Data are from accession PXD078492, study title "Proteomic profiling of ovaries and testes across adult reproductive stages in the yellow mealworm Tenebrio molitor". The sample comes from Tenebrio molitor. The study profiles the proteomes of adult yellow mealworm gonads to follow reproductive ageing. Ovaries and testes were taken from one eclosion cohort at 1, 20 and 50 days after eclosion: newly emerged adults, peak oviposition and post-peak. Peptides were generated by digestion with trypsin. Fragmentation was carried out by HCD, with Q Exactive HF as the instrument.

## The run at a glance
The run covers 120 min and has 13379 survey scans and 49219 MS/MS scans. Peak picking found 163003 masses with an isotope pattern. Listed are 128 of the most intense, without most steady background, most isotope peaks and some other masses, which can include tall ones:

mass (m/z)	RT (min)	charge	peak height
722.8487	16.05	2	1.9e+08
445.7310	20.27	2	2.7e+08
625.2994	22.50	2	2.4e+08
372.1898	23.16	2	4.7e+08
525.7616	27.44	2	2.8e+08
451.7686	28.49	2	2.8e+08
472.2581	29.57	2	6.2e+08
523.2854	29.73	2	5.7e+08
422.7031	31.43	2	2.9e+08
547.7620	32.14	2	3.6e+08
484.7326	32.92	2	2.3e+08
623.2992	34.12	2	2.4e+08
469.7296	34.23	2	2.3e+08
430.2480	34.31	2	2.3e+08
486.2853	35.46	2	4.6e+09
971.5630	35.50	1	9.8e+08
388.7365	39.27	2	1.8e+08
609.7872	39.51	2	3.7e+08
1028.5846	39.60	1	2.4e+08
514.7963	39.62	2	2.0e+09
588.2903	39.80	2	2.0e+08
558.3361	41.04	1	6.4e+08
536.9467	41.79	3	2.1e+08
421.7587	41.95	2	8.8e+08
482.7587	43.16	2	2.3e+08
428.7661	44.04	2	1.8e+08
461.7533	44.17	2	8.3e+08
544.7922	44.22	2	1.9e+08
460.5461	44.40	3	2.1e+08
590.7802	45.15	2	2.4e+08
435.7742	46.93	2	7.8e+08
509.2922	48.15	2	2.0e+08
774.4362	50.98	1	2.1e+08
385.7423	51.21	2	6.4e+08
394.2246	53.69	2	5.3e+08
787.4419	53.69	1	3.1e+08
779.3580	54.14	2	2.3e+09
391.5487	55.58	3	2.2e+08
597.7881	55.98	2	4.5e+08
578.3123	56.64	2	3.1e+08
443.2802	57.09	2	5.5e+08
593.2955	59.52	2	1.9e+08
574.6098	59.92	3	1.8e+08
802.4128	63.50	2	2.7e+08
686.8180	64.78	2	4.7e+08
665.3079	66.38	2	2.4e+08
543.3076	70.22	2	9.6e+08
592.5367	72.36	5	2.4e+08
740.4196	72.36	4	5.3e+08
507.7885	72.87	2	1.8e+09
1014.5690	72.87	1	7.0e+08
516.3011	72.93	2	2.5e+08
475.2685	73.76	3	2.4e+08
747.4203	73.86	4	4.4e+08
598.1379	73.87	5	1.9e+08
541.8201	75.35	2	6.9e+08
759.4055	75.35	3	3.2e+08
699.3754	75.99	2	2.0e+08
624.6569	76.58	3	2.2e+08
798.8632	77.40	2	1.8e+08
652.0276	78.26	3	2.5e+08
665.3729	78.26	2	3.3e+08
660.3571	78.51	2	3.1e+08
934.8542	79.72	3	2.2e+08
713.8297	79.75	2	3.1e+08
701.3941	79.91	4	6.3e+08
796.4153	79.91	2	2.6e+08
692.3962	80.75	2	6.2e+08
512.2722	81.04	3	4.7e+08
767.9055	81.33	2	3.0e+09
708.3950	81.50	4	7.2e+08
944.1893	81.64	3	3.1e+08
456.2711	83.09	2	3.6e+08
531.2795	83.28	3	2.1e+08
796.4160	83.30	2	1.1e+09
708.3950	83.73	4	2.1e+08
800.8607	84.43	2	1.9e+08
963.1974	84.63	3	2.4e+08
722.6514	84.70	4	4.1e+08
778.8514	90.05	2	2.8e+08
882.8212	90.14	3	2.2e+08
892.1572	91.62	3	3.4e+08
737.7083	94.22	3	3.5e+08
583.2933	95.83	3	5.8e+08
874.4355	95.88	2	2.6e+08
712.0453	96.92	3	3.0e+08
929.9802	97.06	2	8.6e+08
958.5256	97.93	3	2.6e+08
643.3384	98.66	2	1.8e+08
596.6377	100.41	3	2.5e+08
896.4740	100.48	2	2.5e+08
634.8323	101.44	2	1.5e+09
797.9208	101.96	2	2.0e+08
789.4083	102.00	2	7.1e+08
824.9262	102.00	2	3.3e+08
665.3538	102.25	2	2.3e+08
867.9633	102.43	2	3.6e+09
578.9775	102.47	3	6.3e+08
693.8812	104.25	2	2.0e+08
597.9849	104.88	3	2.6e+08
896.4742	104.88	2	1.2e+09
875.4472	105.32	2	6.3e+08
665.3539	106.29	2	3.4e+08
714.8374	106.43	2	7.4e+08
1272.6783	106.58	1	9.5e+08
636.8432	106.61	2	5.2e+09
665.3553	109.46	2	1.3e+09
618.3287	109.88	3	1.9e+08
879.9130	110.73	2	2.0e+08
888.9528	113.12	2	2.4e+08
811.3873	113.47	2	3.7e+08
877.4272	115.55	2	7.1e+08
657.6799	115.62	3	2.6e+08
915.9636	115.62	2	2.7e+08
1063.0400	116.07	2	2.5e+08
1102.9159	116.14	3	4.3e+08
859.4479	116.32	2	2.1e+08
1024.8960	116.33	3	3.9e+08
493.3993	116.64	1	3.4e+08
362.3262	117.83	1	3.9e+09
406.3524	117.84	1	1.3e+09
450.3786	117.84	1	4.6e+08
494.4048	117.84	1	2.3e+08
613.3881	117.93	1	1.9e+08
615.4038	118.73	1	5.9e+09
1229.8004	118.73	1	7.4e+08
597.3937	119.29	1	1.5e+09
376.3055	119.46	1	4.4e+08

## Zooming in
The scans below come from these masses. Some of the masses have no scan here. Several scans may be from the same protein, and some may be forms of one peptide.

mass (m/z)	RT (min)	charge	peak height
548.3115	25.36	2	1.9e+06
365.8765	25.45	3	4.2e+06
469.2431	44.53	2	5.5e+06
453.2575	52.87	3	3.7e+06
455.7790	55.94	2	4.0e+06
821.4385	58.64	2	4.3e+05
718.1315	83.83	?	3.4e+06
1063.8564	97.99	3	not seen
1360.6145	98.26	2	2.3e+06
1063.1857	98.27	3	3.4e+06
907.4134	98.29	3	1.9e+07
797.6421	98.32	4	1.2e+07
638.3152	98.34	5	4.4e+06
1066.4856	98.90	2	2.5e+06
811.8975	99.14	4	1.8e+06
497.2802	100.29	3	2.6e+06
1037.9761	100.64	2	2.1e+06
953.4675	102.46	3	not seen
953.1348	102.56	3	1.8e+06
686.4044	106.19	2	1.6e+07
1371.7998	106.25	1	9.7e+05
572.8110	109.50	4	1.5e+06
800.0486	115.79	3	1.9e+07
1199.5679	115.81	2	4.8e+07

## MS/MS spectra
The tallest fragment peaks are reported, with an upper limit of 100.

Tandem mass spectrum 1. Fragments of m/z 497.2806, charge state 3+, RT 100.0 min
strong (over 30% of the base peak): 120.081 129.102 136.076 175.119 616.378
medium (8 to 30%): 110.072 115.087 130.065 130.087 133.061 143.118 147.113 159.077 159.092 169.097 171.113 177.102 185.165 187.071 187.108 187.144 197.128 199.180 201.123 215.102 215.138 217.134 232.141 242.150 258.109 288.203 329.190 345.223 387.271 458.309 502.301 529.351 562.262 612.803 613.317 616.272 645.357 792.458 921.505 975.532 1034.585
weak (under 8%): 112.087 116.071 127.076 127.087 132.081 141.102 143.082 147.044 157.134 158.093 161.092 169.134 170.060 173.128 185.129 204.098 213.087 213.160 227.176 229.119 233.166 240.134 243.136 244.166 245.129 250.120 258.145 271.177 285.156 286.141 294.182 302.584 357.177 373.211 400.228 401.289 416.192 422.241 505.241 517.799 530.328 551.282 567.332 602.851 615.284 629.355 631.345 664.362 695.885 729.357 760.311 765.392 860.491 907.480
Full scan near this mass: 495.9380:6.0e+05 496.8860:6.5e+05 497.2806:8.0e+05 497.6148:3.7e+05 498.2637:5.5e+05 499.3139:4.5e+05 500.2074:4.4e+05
Best match: VDAAVLEKLEAGFK (0.99)
Source protein: arginine kinase (GEV33_003663, A0A8J6LH90)
Fragment ions: 120.08 imm. F, 129.10 y1-H2O, 130.09 y1-NH3, 147.11 y1, 187.11 a2, 215.10 b2, 242.15 AAV internal, 258.11 DAA internal, 258.15 a3, 286.14 b3, 294.18 y2, 357.18 b4, 422.24 y4, 517.80 y9^2, 551.28 y5, 567.33 y10^2, 602.85 y11^2, 664.36 y6, 695.89 y13^2, 792.46 y7, 921.51 y8, 1034.59 y9

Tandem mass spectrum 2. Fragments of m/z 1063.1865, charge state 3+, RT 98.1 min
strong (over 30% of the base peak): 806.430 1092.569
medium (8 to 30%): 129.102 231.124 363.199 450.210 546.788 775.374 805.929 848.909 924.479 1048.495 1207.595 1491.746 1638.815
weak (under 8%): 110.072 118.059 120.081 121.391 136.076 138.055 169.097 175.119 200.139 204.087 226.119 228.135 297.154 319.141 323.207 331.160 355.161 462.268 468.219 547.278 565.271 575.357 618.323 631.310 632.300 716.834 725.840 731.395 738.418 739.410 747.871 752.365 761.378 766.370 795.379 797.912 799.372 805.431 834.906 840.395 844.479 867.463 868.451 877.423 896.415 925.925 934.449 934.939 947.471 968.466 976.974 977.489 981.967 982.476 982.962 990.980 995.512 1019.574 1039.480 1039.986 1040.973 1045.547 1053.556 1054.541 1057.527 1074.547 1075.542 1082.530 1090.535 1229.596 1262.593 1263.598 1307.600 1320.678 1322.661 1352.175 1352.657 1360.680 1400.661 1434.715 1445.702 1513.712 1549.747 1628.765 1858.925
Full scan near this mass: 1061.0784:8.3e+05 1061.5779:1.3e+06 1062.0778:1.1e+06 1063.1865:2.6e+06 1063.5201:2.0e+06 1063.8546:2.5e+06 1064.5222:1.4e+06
Best match: SDKHPPKNWGDTSVFGNLDPAGEYIVSTR (0.99)
Source protein: arginine kinase (GEV33_003663, A0A8J6LH90)
Fragment ions: 110.07 imm. H, 120.08 imm. F, 136.08 imm. Y, 169.10 PA internal, 175.12 y1, 200.14 NL-CO internal, 226.12 PAG internal, 228.14 NL internal, 319.14 FGN internal, 323.21 PPK internal, 331.16 b3, 355.16 PAGE internal, 363.20 y3, 450.21 b4-H2O, 462.27 y4, 468.22 b4, 546.79 y10^2, 565.27 b5, 575.36 y5, 631.31 PAGEYI internal, 716.83 b13-H2O^2, 725.84 b13^2, 738.42 y6, 766.37 b14-H2O^2, 775.37 b14^2, 840.40 b15-NH3^2, 848.91 b15^2, 867.46 y7, 877.42 b16^2, 924.48 y8, 925.93 b17-NH3^2, 934.45 b17^2, 981.97 b18-H2O^2, 982.48 b18-NH3^2, 990.98 b18^2, 995.51 y9, 1039.48 b19-H2O^2, 1039.99 b19-NH3^2, 1048.50 b19^2, 1074.55 y10-H2O, 1075.54 y10-NH3, 1090.54 b9, 1092.57 y10, 1207.60 y11, 1262.59 b11, 1263.60 b11+i, 1320.68 y12, 1352.18 y25-NH3^2, 1360.68 y25^2, 1434.72 y13, 1491.75 y14, 1549.75 b14, 1638.82 y15

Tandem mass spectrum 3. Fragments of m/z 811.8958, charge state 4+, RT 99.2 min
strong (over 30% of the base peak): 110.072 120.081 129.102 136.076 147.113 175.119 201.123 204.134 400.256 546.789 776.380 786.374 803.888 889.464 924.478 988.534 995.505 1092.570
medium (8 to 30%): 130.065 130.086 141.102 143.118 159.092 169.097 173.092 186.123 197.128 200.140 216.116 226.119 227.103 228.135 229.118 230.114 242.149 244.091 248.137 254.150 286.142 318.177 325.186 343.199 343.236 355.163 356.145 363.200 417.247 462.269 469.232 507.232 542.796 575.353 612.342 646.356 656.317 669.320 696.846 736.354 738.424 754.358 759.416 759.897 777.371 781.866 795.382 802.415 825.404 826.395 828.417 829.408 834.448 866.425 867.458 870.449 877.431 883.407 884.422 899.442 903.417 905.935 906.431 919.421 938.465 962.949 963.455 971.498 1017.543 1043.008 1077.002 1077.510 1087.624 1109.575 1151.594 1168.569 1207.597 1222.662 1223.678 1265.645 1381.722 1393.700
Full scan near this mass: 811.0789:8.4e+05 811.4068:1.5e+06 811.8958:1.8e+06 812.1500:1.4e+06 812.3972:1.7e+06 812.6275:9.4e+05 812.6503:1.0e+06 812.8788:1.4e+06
Best match: SDKH(cam)PPKNWGDTSVFGNLDPAGEYIVSTR (0.40); or SD(cam)KHPPKNWGDTSVFGNLDPAGEYIVSTR (0.15); or (cam)-SDKHPPKNWGDTSVFGNLDPAGEYIVSTR (0.10); or another sequence or form (0.35)
The peaks do not settle the modification site.
Source protein: arginine kinase (GEV33_003663, A0A8J6LH90), if the peptide is right
Fragment ions under the best match: 110.07 imm. H, 120.08 imm. F, 136.08 imm. Y, 159.09 imm. W, 175.12 y1, 226.12 PAG internal, 355.16 PAGE internal, 363.20 y3, 462.27 y4, 507.23 b4-H2O, 546.79 y10^2, 575.35 y5, 738.42 y6, 754.36 b13^2, 795.38 b14-NH3^2, 803.89 b14^2, 867.46 y7, 877.43 b15^2, 905.94 b16^2, 906.43 b16^2+i, 924.48 y8, 962.95 b17^2, 963.46 b17^2+i, 995.51 y9, 1077.00 b19^2, 1077.51 b19^2+i, 1092.57 y10, 1207.60 y11

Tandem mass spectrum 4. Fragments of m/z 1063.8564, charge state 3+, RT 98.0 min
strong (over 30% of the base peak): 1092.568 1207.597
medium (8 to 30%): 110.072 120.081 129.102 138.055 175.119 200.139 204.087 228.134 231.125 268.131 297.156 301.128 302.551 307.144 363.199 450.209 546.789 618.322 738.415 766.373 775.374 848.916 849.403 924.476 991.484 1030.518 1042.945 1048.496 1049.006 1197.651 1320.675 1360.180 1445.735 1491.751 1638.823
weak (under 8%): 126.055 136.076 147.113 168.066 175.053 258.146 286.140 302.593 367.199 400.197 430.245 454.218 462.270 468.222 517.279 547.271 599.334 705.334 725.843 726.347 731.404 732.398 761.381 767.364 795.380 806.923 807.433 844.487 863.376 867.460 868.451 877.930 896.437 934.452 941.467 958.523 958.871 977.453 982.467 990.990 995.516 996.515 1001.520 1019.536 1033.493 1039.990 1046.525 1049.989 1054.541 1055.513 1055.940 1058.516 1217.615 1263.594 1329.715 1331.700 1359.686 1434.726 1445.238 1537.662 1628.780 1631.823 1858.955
Best match: SDKHPPKNWGDTSVFGNLDPAGEYIVSTR picked at isotope +2 (0.99)
Source protein: arginine kinase (GEV33_003663, A0A8J6LH90)
Fragment ions: 110.07 imm. H, 120.08 imm. F, 136.08 imm. Y, 175.12 y1, 200.14 NL-CO internal, 228.13 NL internal, 301.13 NW internal, 363.20 y3, 450.21 b4-H2O, 462.27 y4, 468.22 b4, 546.79 y10^2, 547.27 b5-H2O, 725.84 b13^2, 726.35 b13^2+i, 738.42 y6, 766.37 b14-H2O^2, 775.37 b14^2, 848.92 b15^2, 867.46 y7, 924.48 y8, 934.45 b17^2, 982.47 b18-NH3^2, 990.99 b18^2, 991.48 b18^2+i, 995.52 y9, 996.52 y9+i, 1039.99 b19-NH3^2, 1048.50 b19^2, 1049.01 b19^2+i, 1092.57 y10, 1207.60 y11, 1320.68 y12, 1434.73 y13, 1491.75 y14, 1638.82 y15

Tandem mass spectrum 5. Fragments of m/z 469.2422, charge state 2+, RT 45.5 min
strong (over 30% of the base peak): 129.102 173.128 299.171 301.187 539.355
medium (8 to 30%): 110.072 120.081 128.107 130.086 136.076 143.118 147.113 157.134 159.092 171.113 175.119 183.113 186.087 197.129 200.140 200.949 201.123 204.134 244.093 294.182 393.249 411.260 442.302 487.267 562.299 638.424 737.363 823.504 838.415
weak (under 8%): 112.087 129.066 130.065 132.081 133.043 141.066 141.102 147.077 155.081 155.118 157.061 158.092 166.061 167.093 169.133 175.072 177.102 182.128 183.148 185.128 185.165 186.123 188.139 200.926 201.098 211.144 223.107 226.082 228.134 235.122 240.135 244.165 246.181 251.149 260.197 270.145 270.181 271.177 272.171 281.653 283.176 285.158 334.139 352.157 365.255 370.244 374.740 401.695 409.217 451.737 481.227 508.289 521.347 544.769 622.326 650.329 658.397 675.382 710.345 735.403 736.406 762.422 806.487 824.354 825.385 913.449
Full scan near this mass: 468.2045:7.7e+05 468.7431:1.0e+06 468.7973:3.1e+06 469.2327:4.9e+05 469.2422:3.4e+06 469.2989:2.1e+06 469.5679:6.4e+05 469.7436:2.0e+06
Best match: VTSYWPGK (0.99)
Source protein: DUF3421 domain containing protein (GEV33_002067, A0A8J6HTV6)
Fragment ions: 129.10 y1-H2O, 130.09 y1-NH3, 136.08 imm. Y, 147.11 y1, 159.09 imm. W, 173.13 a2, 183.11 b2-H2O, 186.12 y2-H2O, 201.12 b2, 204.13 y2, 270.15 b3-H2O, 283.18 y3-H2O, 301.19 y3, 487.27 y4, 650.33 y5, 737.36 y6, 838.42 y7
Likely also present: LGQVPPVVK, 2+, precursor 468.80. Ions: 171.11 b2, 246.18 y2, 299.17 b3, 442.30 y4, 539.36 y5, 638.42 y6, 823.50 y8

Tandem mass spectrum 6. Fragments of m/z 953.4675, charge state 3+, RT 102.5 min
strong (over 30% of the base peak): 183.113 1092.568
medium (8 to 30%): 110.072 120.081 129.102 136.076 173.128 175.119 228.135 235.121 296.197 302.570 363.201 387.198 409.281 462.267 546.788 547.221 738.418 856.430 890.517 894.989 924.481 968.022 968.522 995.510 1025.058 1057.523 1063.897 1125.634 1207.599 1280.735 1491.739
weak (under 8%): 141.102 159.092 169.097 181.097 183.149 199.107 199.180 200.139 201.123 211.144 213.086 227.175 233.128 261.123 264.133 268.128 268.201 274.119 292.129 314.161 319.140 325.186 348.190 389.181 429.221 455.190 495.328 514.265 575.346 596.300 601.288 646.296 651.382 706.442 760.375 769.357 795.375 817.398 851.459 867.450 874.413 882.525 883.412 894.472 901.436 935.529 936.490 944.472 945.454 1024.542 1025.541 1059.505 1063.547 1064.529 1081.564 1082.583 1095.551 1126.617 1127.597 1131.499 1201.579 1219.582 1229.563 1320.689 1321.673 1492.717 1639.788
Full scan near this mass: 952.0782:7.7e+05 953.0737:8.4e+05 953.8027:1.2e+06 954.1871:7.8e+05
Best match: HPPKNWGDTSVFGNLDPAGEYIVSTR picked at isotope +1 (0.99)
Source protein: arginine kinase (GEV33_003663, A0A8J6LH90)
Fragment ions: 110.07 imm. H, 120.08 imm. F, 136.08 imm. Y, 141.10 PA-CO internal, 159.09 imm. W, 169.10 PA internal, 175.12 y1, 200.14 NL-CO internal, 213.09 DP internal, 228.14 NL internal, 235.12 b2, 314.16 b3-H2O, 319.14 FGN internal, 363.20 y3, 462.27 y4, 546.79 y10^2, 575.35 y5, 601.29 b11-H2O^2, 738.42 y6, 760.38 b6, 769.36 b14^2, 817.40 b7, 867.45 y7, 874.41 b16-H2O^2, 883.41 b16^2, 924.48 y8, 995.51 y9, 1092.57 y10, 1201.58 b11-H2O, 1207.60 y11, 1219.58 b11, 1320.69 y12, 1491.74 y14

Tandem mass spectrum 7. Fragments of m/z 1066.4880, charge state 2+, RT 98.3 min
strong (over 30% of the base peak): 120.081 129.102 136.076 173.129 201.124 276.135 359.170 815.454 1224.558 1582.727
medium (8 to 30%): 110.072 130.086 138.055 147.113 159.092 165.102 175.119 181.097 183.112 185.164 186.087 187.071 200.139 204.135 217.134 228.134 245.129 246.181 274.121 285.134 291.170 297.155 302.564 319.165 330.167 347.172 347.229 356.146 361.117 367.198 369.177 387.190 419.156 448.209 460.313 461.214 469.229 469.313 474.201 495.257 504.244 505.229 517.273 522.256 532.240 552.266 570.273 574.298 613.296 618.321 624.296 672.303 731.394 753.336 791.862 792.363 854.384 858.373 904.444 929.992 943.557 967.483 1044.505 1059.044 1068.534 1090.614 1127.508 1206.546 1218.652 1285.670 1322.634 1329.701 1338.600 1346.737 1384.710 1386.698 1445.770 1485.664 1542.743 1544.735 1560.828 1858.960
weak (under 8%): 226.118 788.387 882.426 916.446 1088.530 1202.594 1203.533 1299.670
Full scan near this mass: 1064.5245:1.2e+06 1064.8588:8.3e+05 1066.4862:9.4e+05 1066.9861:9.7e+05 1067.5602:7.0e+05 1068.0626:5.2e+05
Best match: unknown

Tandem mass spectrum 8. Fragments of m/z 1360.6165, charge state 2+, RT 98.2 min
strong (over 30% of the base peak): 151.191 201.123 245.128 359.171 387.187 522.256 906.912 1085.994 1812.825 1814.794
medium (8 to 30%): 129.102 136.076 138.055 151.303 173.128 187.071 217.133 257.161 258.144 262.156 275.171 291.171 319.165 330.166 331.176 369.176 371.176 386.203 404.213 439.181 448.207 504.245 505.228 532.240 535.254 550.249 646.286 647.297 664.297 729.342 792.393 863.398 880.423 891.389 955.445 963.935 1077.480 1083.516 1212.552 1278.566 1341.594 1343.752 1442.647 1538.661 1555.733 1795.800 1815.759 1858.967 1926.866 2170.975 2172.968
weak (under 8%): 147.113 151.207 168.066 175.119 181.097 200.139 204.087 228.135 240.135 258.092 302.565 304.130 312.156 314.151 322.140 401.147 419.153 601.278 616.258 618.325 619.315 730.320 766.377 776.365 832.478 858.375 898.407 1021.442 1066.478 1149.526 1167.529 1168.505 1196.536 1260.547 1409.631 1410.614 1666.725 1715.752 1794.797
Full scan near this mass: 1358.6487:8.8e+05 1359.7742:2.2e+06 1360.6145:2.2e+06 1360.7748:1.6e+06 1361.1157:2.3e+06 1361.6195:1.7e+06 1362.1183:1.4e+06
Best match: SLEGYPFNPC(cam)LTEEQYKEMEQK (0.99)
Source protein: arginine kinase (GEV33_003663, A0A8J6LH90)
Fragment ions: 129.10 y1-H2O, 136.08 imm. Y, 147.11 y1, 173.13 a2, 187.07 EG internal, 201.12 b2, 217.13 PF-CO internal, 245.13 PF internal, 257.16 y2-H2O, 258.09 PC(cam) internal, 258.14 y2-NH3, 275.17 y2, 312.16 b3-H2O, 330.17 b3, 359.17 PFN internal, 369.18 b4-H2O, 371.18 PC(cam)L internal, 386.20 y3-H2O, 387.19 b4, 404.21 y3, 522.26 a5, 532.24 b5-H2O, 535.25 y4, 550.25 b5, 616.26 PFNPC(cam) internal, 646.29 y5-H2O, 647.30 b6, 664.30 y5, 729.34 PFNPC(cam)L internal, 776.37 b7-H2O, 792.39 y6, 858.38 y13^2, 891.39 b8-NH3, 898.41 y14-NH3^2, 906.91 y14^2, 955.45 y7, 963.94 y15^2, 1066.48 y8-NH3, 1077.48 y17-NH3^2, 1083.52 y8, 1085.99 y17^2, 1167.53 y18^2, 1212.55 y9, 1260.55 y20^2, 1278.57 b11, 1341.59 y10, 1442.65 y11, 1555.73 y12, 1715.75 y13, 1794.80 y14-H2O, 1795.80 y14-NH3, 1812.83 y14, 1926.87 y15, 2170.98 y17

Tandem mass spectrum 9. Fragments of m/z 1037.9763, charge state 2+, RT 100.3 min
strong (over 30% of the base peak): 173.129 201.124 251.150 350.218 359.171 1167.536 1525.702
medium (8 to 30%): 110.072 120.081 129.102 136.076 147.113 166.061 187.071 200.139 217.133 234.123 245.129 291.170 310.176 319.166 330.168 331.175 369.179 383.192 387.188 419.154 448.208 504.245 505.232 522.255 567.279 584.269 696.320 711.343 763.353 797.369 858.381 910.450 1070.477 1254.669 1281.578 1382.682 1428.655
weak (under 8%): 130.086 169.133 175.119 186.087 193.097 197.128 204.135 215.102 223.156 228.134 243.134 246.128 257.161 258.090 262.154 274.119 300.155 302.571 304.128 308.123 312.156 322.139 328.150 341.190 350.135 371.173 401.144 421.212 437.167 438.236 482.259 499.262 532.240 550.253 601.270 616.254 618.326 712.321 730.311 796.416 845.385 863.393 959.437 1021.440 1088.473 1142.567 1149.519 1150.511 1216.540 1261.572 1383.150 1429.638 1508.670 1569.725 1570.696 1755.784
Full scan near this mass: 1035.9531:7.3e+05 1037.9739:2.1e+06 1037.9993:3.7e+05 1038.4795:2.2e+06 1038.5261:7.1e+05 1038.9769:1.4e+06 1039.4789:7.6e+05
Compared with scan 8, this peptide measures about 645.28 Da lighter. The peaks in common include that scan's b2, b3, b4, b5 and y1. Shifted by that mass: scan 8's y8 to 438.24 (y3 here), y9 to 567.28 (y4 here), y10 to 696.32 (y5 here), y11 to 797.37 (y6 here), y12 to 910.45 (y7 here).
Best match: SLEGYPFNPC(cam)LTEEQYK (0.99)
Source protein: arginine kinase (GEV33_003663, A0A8J6LH90)
Fragment ions: 120.08 imm. F, 129.10 y1-H2O, 130.09 y1-NH3, 136.08 imm. Y, 147.11 y1, 173.13 a2, 187.07 EG internal, 201.12 b2, 217.13 PF-CO internal, 243.13 LE internal, 245.13 PF internal, 258.09 PC(cam) internal, 300.16 LEG internal, 310.18 y2, 312.16 b3-H2O, 330.17 b3, 350.14 EGY internal, 359.17 PFN internal, 369.18 b4-H2O, 371.17 PC(cam)L internal, 387.19 b4, 421.21 y3-NH3, 438.24 y3, 522.26 a5, 532.24 b5-H2O, 550.25 b5, 567.28 y4, 584.27 y9^2, 601.27 PC(cam)LTE internal, 616.25 PFNPC(cam) internal, 696.32 y5, 730.31 PC(cam)LTEE internal, 763.35 y12^2, 797.37 y6, 910.45 y7, 1070.48 y8, 1149.52 y9-H2O, 1150.51 y9-NH3, 1167.54 y9, 1261.57 b11-NH3, 1281.58 y10, 1428.66 y11, 1508.67 b13, 1525.70 y12

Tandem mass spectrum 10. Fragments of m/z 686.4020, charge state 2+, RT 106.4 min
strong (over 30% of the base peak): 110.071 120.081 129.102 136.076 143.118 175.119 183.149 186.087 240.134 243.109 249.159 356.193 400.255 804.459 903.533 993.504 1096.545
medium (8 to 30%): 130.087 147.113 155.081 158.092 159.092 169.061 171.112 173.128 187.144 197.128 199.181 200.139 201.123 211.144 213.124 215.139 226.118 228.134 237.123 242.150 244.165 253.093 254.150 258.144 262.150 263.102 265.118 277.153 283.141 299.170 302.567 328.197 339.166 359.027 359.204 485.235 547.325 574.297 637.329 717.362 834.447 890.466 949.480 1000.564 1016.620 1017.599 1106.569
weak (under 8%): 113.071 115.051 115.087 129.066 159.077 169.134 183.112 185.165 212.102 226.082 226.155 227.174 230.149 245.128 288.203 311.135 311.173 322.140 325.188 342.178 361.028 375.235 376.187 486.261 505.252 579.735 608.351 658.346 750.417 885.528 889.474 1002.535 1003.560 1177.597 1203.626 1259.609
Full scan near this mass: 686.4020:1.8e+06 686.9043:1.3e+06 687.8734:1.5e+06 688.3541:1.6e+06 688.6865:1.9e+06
Best match: NAGLIVGSIFPGVK (0.99)
Source protein: DUF3421 domain containing protein (GEV33_002067, A0A8J6HTV6)
Fragment ions: 120.08 imm. F, 129.10 y1-H2O, 130.09 y1-NH3, 147.11 y1, 158.09 a2, 169.06 b2-NH3, 186.09 b2, 226.08 b3-NH3, 240.13 GSI-H2O internal, 242.15 AGL internal, 243.11 b3, 254.15 PGV internal, 258.14 GSI internal, 328.20 a4, 339.17 b4-NH3, 356.19 b4, 400.26 y4, 547.33 y5, 804.46 y8, 885.53 y9-H2O, 903.53 y9, 1016.62 y10
Likely also present: LYFDFLSQPSR, 2+, precursor 686.85. Ions: 175.12 y1, 262.15 y2, 277.15 b2, 359.20 y3, 574.30 y5, 834.45 y7, 949.48 y8, 1096.55 y9, 1259.61 y10

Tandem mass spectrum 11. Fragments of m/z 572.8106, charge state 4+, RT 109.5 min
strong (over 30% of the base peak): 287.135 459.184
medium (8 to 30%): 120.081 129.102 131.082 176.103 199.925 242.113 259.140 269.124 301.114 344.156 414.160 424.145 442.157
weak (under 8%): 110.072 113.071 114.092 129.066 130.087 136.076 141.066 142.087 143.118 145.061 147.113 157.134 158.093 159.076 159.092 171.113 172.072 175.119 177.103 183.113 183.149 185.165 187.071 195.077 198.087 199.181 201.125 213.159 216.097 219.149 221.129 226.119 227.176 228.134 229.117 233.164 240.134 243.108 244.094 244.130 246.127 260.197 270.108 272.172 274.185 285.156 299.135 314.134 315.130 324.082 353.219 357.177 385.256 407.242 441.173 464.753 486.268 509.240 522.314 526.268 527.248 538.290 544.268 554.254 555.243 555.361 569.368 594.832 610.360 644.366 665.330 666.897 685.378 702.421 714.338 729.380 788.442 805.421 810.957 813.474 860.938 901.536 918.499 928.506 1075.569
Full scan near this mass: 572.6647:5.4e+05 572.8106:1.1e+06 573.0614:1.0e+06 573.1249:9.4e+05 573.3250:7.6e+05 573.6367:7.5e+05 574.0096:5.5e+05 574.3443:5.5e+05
Best match: IGLNGIDNGFVIFDKYHIPR (0.99)
Source protein: Acyl-CoA oxidase (GEV33_007550, A0A8J6LIQ6)
Fragment ions: 110.07 imm. H, 120.08 imm. F, 136.08 imm. Y, 143.12 a2, 158.09 y1-NH3, 171.11 b2, 175.12 y1, 272.17 y2, 385.26 y3, 407.24 y6^2, 464.75 y7^2, 522.31 y4, 538.29 y8^2, 594.83 y9^2, 644.37 y10^2, 685.38 y5, 813.47 y6, 860.94 y14^2, 928.51 y7, 1075.57 y8

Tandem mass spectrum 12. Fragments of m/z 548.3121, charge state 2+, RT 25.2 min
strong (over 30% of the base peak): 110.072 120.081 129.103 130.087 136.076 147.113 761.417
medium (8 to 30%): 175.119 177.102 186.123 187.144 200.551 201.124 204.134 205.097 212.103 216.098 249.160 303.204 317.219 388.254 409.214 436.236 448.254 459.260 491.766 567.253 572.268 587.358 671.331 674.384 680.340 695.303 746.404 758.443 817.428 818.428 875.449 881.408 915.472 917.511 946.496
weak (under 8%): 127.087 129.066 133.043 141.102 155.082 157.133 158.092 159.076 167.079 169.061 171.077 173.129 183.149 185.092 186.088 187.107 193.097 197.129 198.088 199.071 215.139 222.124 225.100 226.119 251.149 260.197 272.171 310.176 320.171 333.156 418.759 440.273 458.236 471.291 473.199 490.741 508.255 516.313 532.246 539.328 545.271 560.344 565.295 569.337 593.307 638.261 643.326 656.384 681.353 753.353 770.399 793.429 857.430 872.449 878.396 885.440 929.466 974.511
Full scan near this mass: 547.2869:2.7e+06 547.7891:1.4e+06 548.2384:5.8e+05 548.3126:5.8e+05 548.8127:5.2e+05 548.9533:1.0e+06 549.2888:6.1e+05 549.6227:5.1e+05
Best match: ISHGGDIIVGK (0.98)
Source protein: DUF3421 domain containing protein (GEV33_002067, A0A8J6HTV6)
Fragment ions: 110.07 imm. H, 129.10 y1-H2O, 130.09 y1-NH3, 147.11 y1, 173.13 a2, 186.12 y2-H2O, 187.11 y2-NH3, 201.12 b2, 204.13 y2, 303.20 y3, 320.17 b3-H2O, 448.25 y9^2, 491.77 y10^2, 567.25 b6, 680.34 b7, 758.44 y8, 793.43 b8

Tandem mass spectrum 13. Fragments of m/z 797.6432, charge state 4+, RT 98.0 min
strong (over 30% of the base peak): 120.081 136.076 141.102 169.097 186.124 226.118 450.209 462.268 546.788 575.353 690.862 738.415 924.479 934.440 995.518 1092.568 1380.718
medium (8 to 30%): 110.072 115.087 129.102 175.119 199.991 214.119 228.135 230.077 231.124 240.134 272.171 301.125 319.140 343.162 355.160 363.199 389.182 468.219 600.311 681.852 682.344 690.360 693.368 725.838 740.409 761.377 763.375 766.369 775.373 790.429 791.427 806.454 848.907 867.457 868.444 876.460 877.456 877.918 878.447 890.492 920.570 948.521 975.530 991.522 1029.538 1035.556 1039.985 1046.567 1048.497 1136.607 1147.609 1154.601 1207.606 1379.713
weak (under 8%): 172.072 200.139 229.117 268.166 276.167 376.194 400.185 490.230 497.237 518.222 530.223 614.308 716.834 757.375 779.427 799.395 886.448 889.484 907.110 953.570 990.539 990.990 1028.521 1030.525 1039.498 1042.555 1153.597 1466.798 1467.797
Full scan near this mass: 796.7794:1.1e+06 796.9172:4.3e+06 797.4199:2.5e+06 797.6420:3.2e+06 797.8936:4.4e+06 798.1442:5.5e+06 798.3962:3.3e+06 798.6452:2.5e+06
Same neutral mass as scan 2, in a different charge state and at about the same time. Recurring here: that scan's y5, y6, y7, y8, y9, y10, y10^2 and y11.
Best match: SDKHPPKNWGDTSVFGNLDPAGEYIVSTR (0.99)
Source protein: arginine kinase (GEV33_003663, A0A8J6LH90)
Fragment ions: 110.07 imm. H, 120.08 imm. F, 136.08 imm. Y, 141.10 PA-CO internal, 169.10 PA internal, 172.07 GN internal, 175.12 y1, 200.14 NL-CO internal, 226.12 PAG internal, 228.14 NL internal, 229.12 LD internal, 276.17 y2, 319.14 FGN internal, 343.16 NLD internal, 355.16 PAGE internal, 363.20 y3, 400.19 GNLD internal, 450.21 b4-H2O, 462.27 y4, 468.22 b4, 518.22 PAGEY internal, 546.79 y10^2, 575.35 y5, 716.83 b13-H2O^2, 725.84 b13^2, 738.42 y6, 766.37 b14-H2O^2, 775.37 b14^2, 848.91 b15^2, 867.46 y7, 886.45 b8-H2O, 924.48 y8, 934.44 b17^2, 990.99 b18^2, 995.52 y9, 1039.50 b19-H2O^2, 1039.99 b19-NH3^2, 1048.50 b19^2, 1092.57 y10, 1207.61 y11

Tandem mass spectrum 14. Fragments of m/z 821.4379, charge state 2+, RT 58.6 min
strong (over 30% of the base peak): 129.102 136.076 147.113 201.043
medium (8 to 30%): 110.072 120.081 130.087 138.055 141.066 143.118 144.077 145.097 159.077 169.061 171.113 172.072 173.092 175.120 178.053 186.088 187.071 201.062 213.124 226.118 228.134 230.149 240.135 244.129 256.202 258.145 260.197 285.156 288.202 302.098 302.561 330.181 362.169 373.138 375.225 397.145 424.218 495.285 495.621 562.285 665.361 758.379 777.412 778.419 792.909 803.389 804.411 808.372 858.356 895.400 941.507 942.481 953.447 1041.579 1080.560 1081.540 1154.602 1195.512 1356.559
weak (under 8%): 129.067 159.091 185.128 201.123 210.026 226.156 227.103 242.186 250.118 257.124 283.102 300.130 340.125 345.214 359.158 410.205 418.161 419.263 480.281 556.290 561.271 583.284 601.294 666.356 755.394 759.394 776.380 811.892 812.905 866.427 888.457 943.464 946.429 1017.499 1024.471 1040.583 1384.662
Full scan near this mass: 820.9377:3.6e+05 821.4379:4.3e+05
Best match: TAADKNVYIGQGYLK picked at isotope +1 (0.99)
Source protein: DUF3421 domain containing protein (GEV33_002067, A0A8J6HTV6)
Fragment ions: 129.10 y1-H2O, 130.09 y1-NH3, 136.08 imm. Y, 145.10 a2, 147.11 y1, 173.09 b2, 226.12 b3-H2O, 242.19 y2-H2O, 244.13 b3, 260.20 y2, 359.16 b4, 480.28 y4, 583.28 b6-H2O, 601.29 b6, 665.36 y6, 941.51 y8, 1040.58 y9, 1041.58 y9+i

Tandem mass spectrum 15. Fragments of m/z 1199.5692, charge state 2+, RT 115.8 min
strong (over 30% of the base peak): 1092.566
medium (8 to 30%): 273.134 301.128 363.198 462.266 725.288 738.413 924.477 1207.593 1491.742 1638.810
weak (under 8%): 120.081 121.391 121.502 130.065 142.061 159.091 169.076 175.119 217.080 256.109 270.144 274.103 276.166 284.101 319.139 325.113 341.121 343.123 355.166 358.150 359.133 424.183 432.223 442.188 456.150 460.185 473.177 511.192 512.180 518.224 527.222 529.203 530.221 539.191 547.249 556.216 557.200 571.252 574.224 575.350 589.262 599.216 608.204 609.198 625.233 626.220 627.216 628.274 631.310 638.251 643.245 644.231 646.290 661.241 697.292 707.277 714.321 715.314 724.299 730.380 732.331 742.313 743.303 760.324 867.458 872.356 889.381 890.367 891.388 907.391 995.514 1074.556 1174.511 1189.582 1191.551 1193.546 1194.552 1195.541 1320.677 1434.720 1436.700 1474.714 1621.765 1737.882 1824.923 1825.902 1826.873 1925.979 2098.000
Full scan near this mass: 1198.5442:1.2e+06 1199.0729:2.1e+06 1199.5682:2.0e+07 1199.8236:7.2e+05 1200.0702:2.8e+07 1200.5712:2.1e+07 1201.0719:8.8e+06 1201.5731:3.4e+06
Compared with scan 2, the neutral mass is about 789.41 Da lighter. Shared peaks include scan 2's y8, y9, y10, y11, y12, y13, y14 and y15. Shifted by that mass: that scan's b9 to 301.13 (b2 here), b11 to 473.18 (b4 here), b14 to 760.32 (b7 here).
Best match: NWGDTSVFGNLDPAGEYIVSTR (0.99)
Source protein: arginine kinase (GEV33_003663, A0A8J6LH90)
Fragment ions: 120.08 imm. F, 159.09 imm. W, 175.12 y1, 217.08 DT internal, 273.13 a2, 274.10 GDT internal, 276.17 y2, 284.10 b2-NH3, 301.13 b2, 319.14 FGN internal, 341.12 b3-NH3, 358.15 b3, 359.13 WGD internal, 363.20 y3, 432.22 FGNL internal, 456.15 b4-NH3, 460.19 WGDT internal, 462.27 y4, 473.18 b4, 518.22 PAGEY internal, 556.22 b5-H2O, 557.20 b5-NH3, 574.22 b5, 575.35 y5, 631.31 PAGEYI internal, 643.25 b6-H2O, 644.23 b6-NH3, 732.33 a7, 738.41 y6, 742.31 b7-H2O, 743.30 b7-NH3, 760.32 b7, 867.46 y7, 889.38 b8-H2O, 890.37 b8-NH3, 907.39 b8, 924.48 y8, 995.51 y9, 1074.56 y10-H2O, 1092.57 y10, 1174.51 b11-NH3, 1189.58 y11-H2O, 1191.55 b11, 1207.59 y11, 1320.68 y12, 1434.72 y13, 1474.71 y14-NH3, 1491.74 y14, 1638.81 y15, 1737.88 y16, 1824.92 y17, 2098.00 y20

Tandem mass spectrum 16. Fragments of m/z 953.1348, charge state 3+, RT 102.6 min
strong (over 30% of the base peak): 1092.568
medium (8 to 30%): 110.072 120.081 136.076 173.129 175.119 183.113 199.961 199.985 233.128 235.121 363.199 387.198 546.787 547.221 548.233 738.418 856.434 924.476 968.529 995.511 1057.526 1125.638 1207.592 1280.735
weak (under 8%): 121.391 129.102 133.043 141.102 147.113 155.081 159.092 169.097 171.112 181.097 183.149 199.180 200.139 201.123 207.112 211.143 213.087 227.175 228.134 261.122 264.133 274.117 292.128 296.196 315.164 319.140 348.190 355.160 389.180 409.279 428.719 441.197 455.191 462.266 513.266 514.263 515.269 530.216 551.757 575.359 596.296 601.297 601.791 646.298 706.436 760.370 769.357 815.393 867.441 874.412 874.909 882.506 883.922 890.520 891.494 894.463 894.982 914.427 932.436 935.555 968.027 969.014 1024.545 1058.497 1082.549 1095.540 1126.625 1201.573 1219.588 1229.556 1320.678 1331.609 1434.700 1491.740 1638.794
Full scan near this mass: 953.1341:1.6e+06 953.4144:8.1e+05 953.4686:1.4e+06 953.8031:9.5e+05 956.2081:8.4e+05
Against scan 2, the neutral mass is about 330.16 Da lighter. Recurring here: that scan's y9, y10, y10^2, y11, y12, y13, y14 and y15. Moved by the same mass, divided by the ion's charge: scan 2's b5 to 235.12 (b2 here), b11 to 932.44 (b8 here), b14 to 1219.59 (b11 here), b17^2 to 769.36 (b14^2 here).
Best match: HPPKNWGDTSVFGNLDPAGEYIVSTR (0.99)
Source protein: arginine kinase (GEV33_003663, A0A8J6LH90)
Fragment ions: 110.07 imm. H, 120.08 imm. F, 136.08 imm. Y, 141.10 PA-CO internal, 159.09 imm. W, 169.10 PA internal, 175.12 y1, 200.14 NL-CO internal, 213.09 DP internal, 228.13 NL internal, 235.12 b2, 319.14 FGN internal, 355.16 PAGE internal, 363.20 y3, 462.27 y4, 546.79 y10^2, 551.76 b10-H2O^2, 575.36 y5, 601.30 b11-H2O^2, 601.79 b11-NH3^2, 738.42 y6, 760.37 b14-H2O^2, 769.36 b14^2, 867.44 y7, 874.41 b16-H2O^2, 874.91 b16-NH3^2, 914.43 b8-H2O, 924.48 y8, 932.44 b8, 995.51 y9, 1092.57 y10, 1201.57 b11-H2O, 1207.59 y11, 1219.59 b11, 1320.68 y12, 1434.70 y13, 1491.74 y14, 1638.79 y15

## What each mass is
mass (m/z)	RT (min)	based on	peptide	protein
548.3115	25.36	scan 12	ISHGGDIIVGK	DUF3421 domain containing protein (A0A8J6HTV6)
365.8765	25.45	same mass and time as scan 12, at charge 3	ISHGGDIIVGK	DUF3421 domain containing protein (A0A8J6HTV6)
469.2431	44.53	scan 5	VTSYWPGK	DUF3421 domain containing protein (A0A8J6HTV6)
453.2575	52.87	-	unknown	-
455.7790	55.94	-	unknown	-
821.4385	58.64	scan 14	TAADKNVYIGQGYLK picked at isotope +1	DUF3421 domain containing protein (A0A8J6HTV6)
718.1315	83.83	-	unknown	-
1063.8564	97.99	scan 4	SDKHPPKNWGDTSVFGNLDPAGEYIVSTR picked at isotope +2	arginine kinase (A0A8J6LH90)
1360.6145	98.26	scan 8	SLEGYPFNPC(cam)LTEEQYKEMEQK	arginine kinase (A0A8J6LH90)
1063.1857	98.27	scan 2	SDKHPPKNWGDTSVFGNLDPAGEYIVSTR	arginine kinase (A0A8J6LH90)
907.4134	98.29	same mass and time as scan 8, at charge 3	SLEGYPFNPC(cam)LTEEQYKEMEQK	arginine kinase (A0A8J6LH90)
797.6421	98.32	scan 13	SDKHPPKNWGDTSVFGNLDPAGEYIVSTR	arginine kinase (A0A8J6LH90)
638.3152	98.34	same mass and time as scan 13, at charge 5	SDKHPPKNWGDTSVFGNLDPAGEYIVSTR	arginine kinase (A0A8J6LH90)
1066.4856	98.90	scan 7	unknown	-
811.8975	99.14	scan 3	SDKH(cam)PPKNWGDTSVFGNLDPAGEYIVSTR (only a guess)	arginine kinase (A0A8J6LH90), if the peptide is right
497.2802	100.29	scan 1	VDAAVLEKLEAGFK	arginine kinase (A0A8J6LH90)
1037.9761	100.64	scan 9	SLEGYPFNPC(cam)LTEEQYK	arginine kinase (A0A8J6LH90)
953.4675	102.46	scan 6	HPPKNWGDTSVFGNLDPAGEYIVSTR picked at isotope +1	arginine kinase (A0A8J6LH90)
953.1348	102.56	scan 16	HPPKNWGDTSVFGNLDPAGEYIVSTR	arginine kinase (A0A8J6LH90)
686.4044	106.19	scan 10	NAGLIVGSIFPGVK	DUF3421 domain containing protein (A0A8J6HTV6)
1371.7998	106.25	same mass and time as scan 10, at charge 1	NAGLIVGSIFPGVK	DUF3421 domain containing protein (A0A8J6HTV6)
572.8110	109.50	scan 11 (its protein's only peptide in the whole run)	IGLNGIDNGFVIFDKYHIPR	Acyl-CoA oxidase (A0A8J6LIQ6) (rests on one peptide)
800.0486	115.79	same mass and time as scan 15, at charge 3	NWGDTSVFGNLDPAGEYIVSTR	arginine kinase (A0A8J6LH90)
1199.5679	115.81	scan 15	NWGDTSVFGNLDPAGEYIVSTR	arginine kinase (A0A8J6LH90)

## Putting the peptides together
- Scans 1, 2, 4, 6, 8, 9, 13, 15 and 16: 6 peptides of arginine kinase (GEV33_003663, A0A8J6LH90). These scans cover residues 2-15, 95-123 and 129-150 of its 1942 residues. Scan 3 may belong here too.
- Scans 5, 10, 12 and 14: 4 peptides of DUF3421 domain containing protein (GEV33_002067, A0A8J6HTV6). These scans cover residues 44-72 and 134-152 of its 179 residues.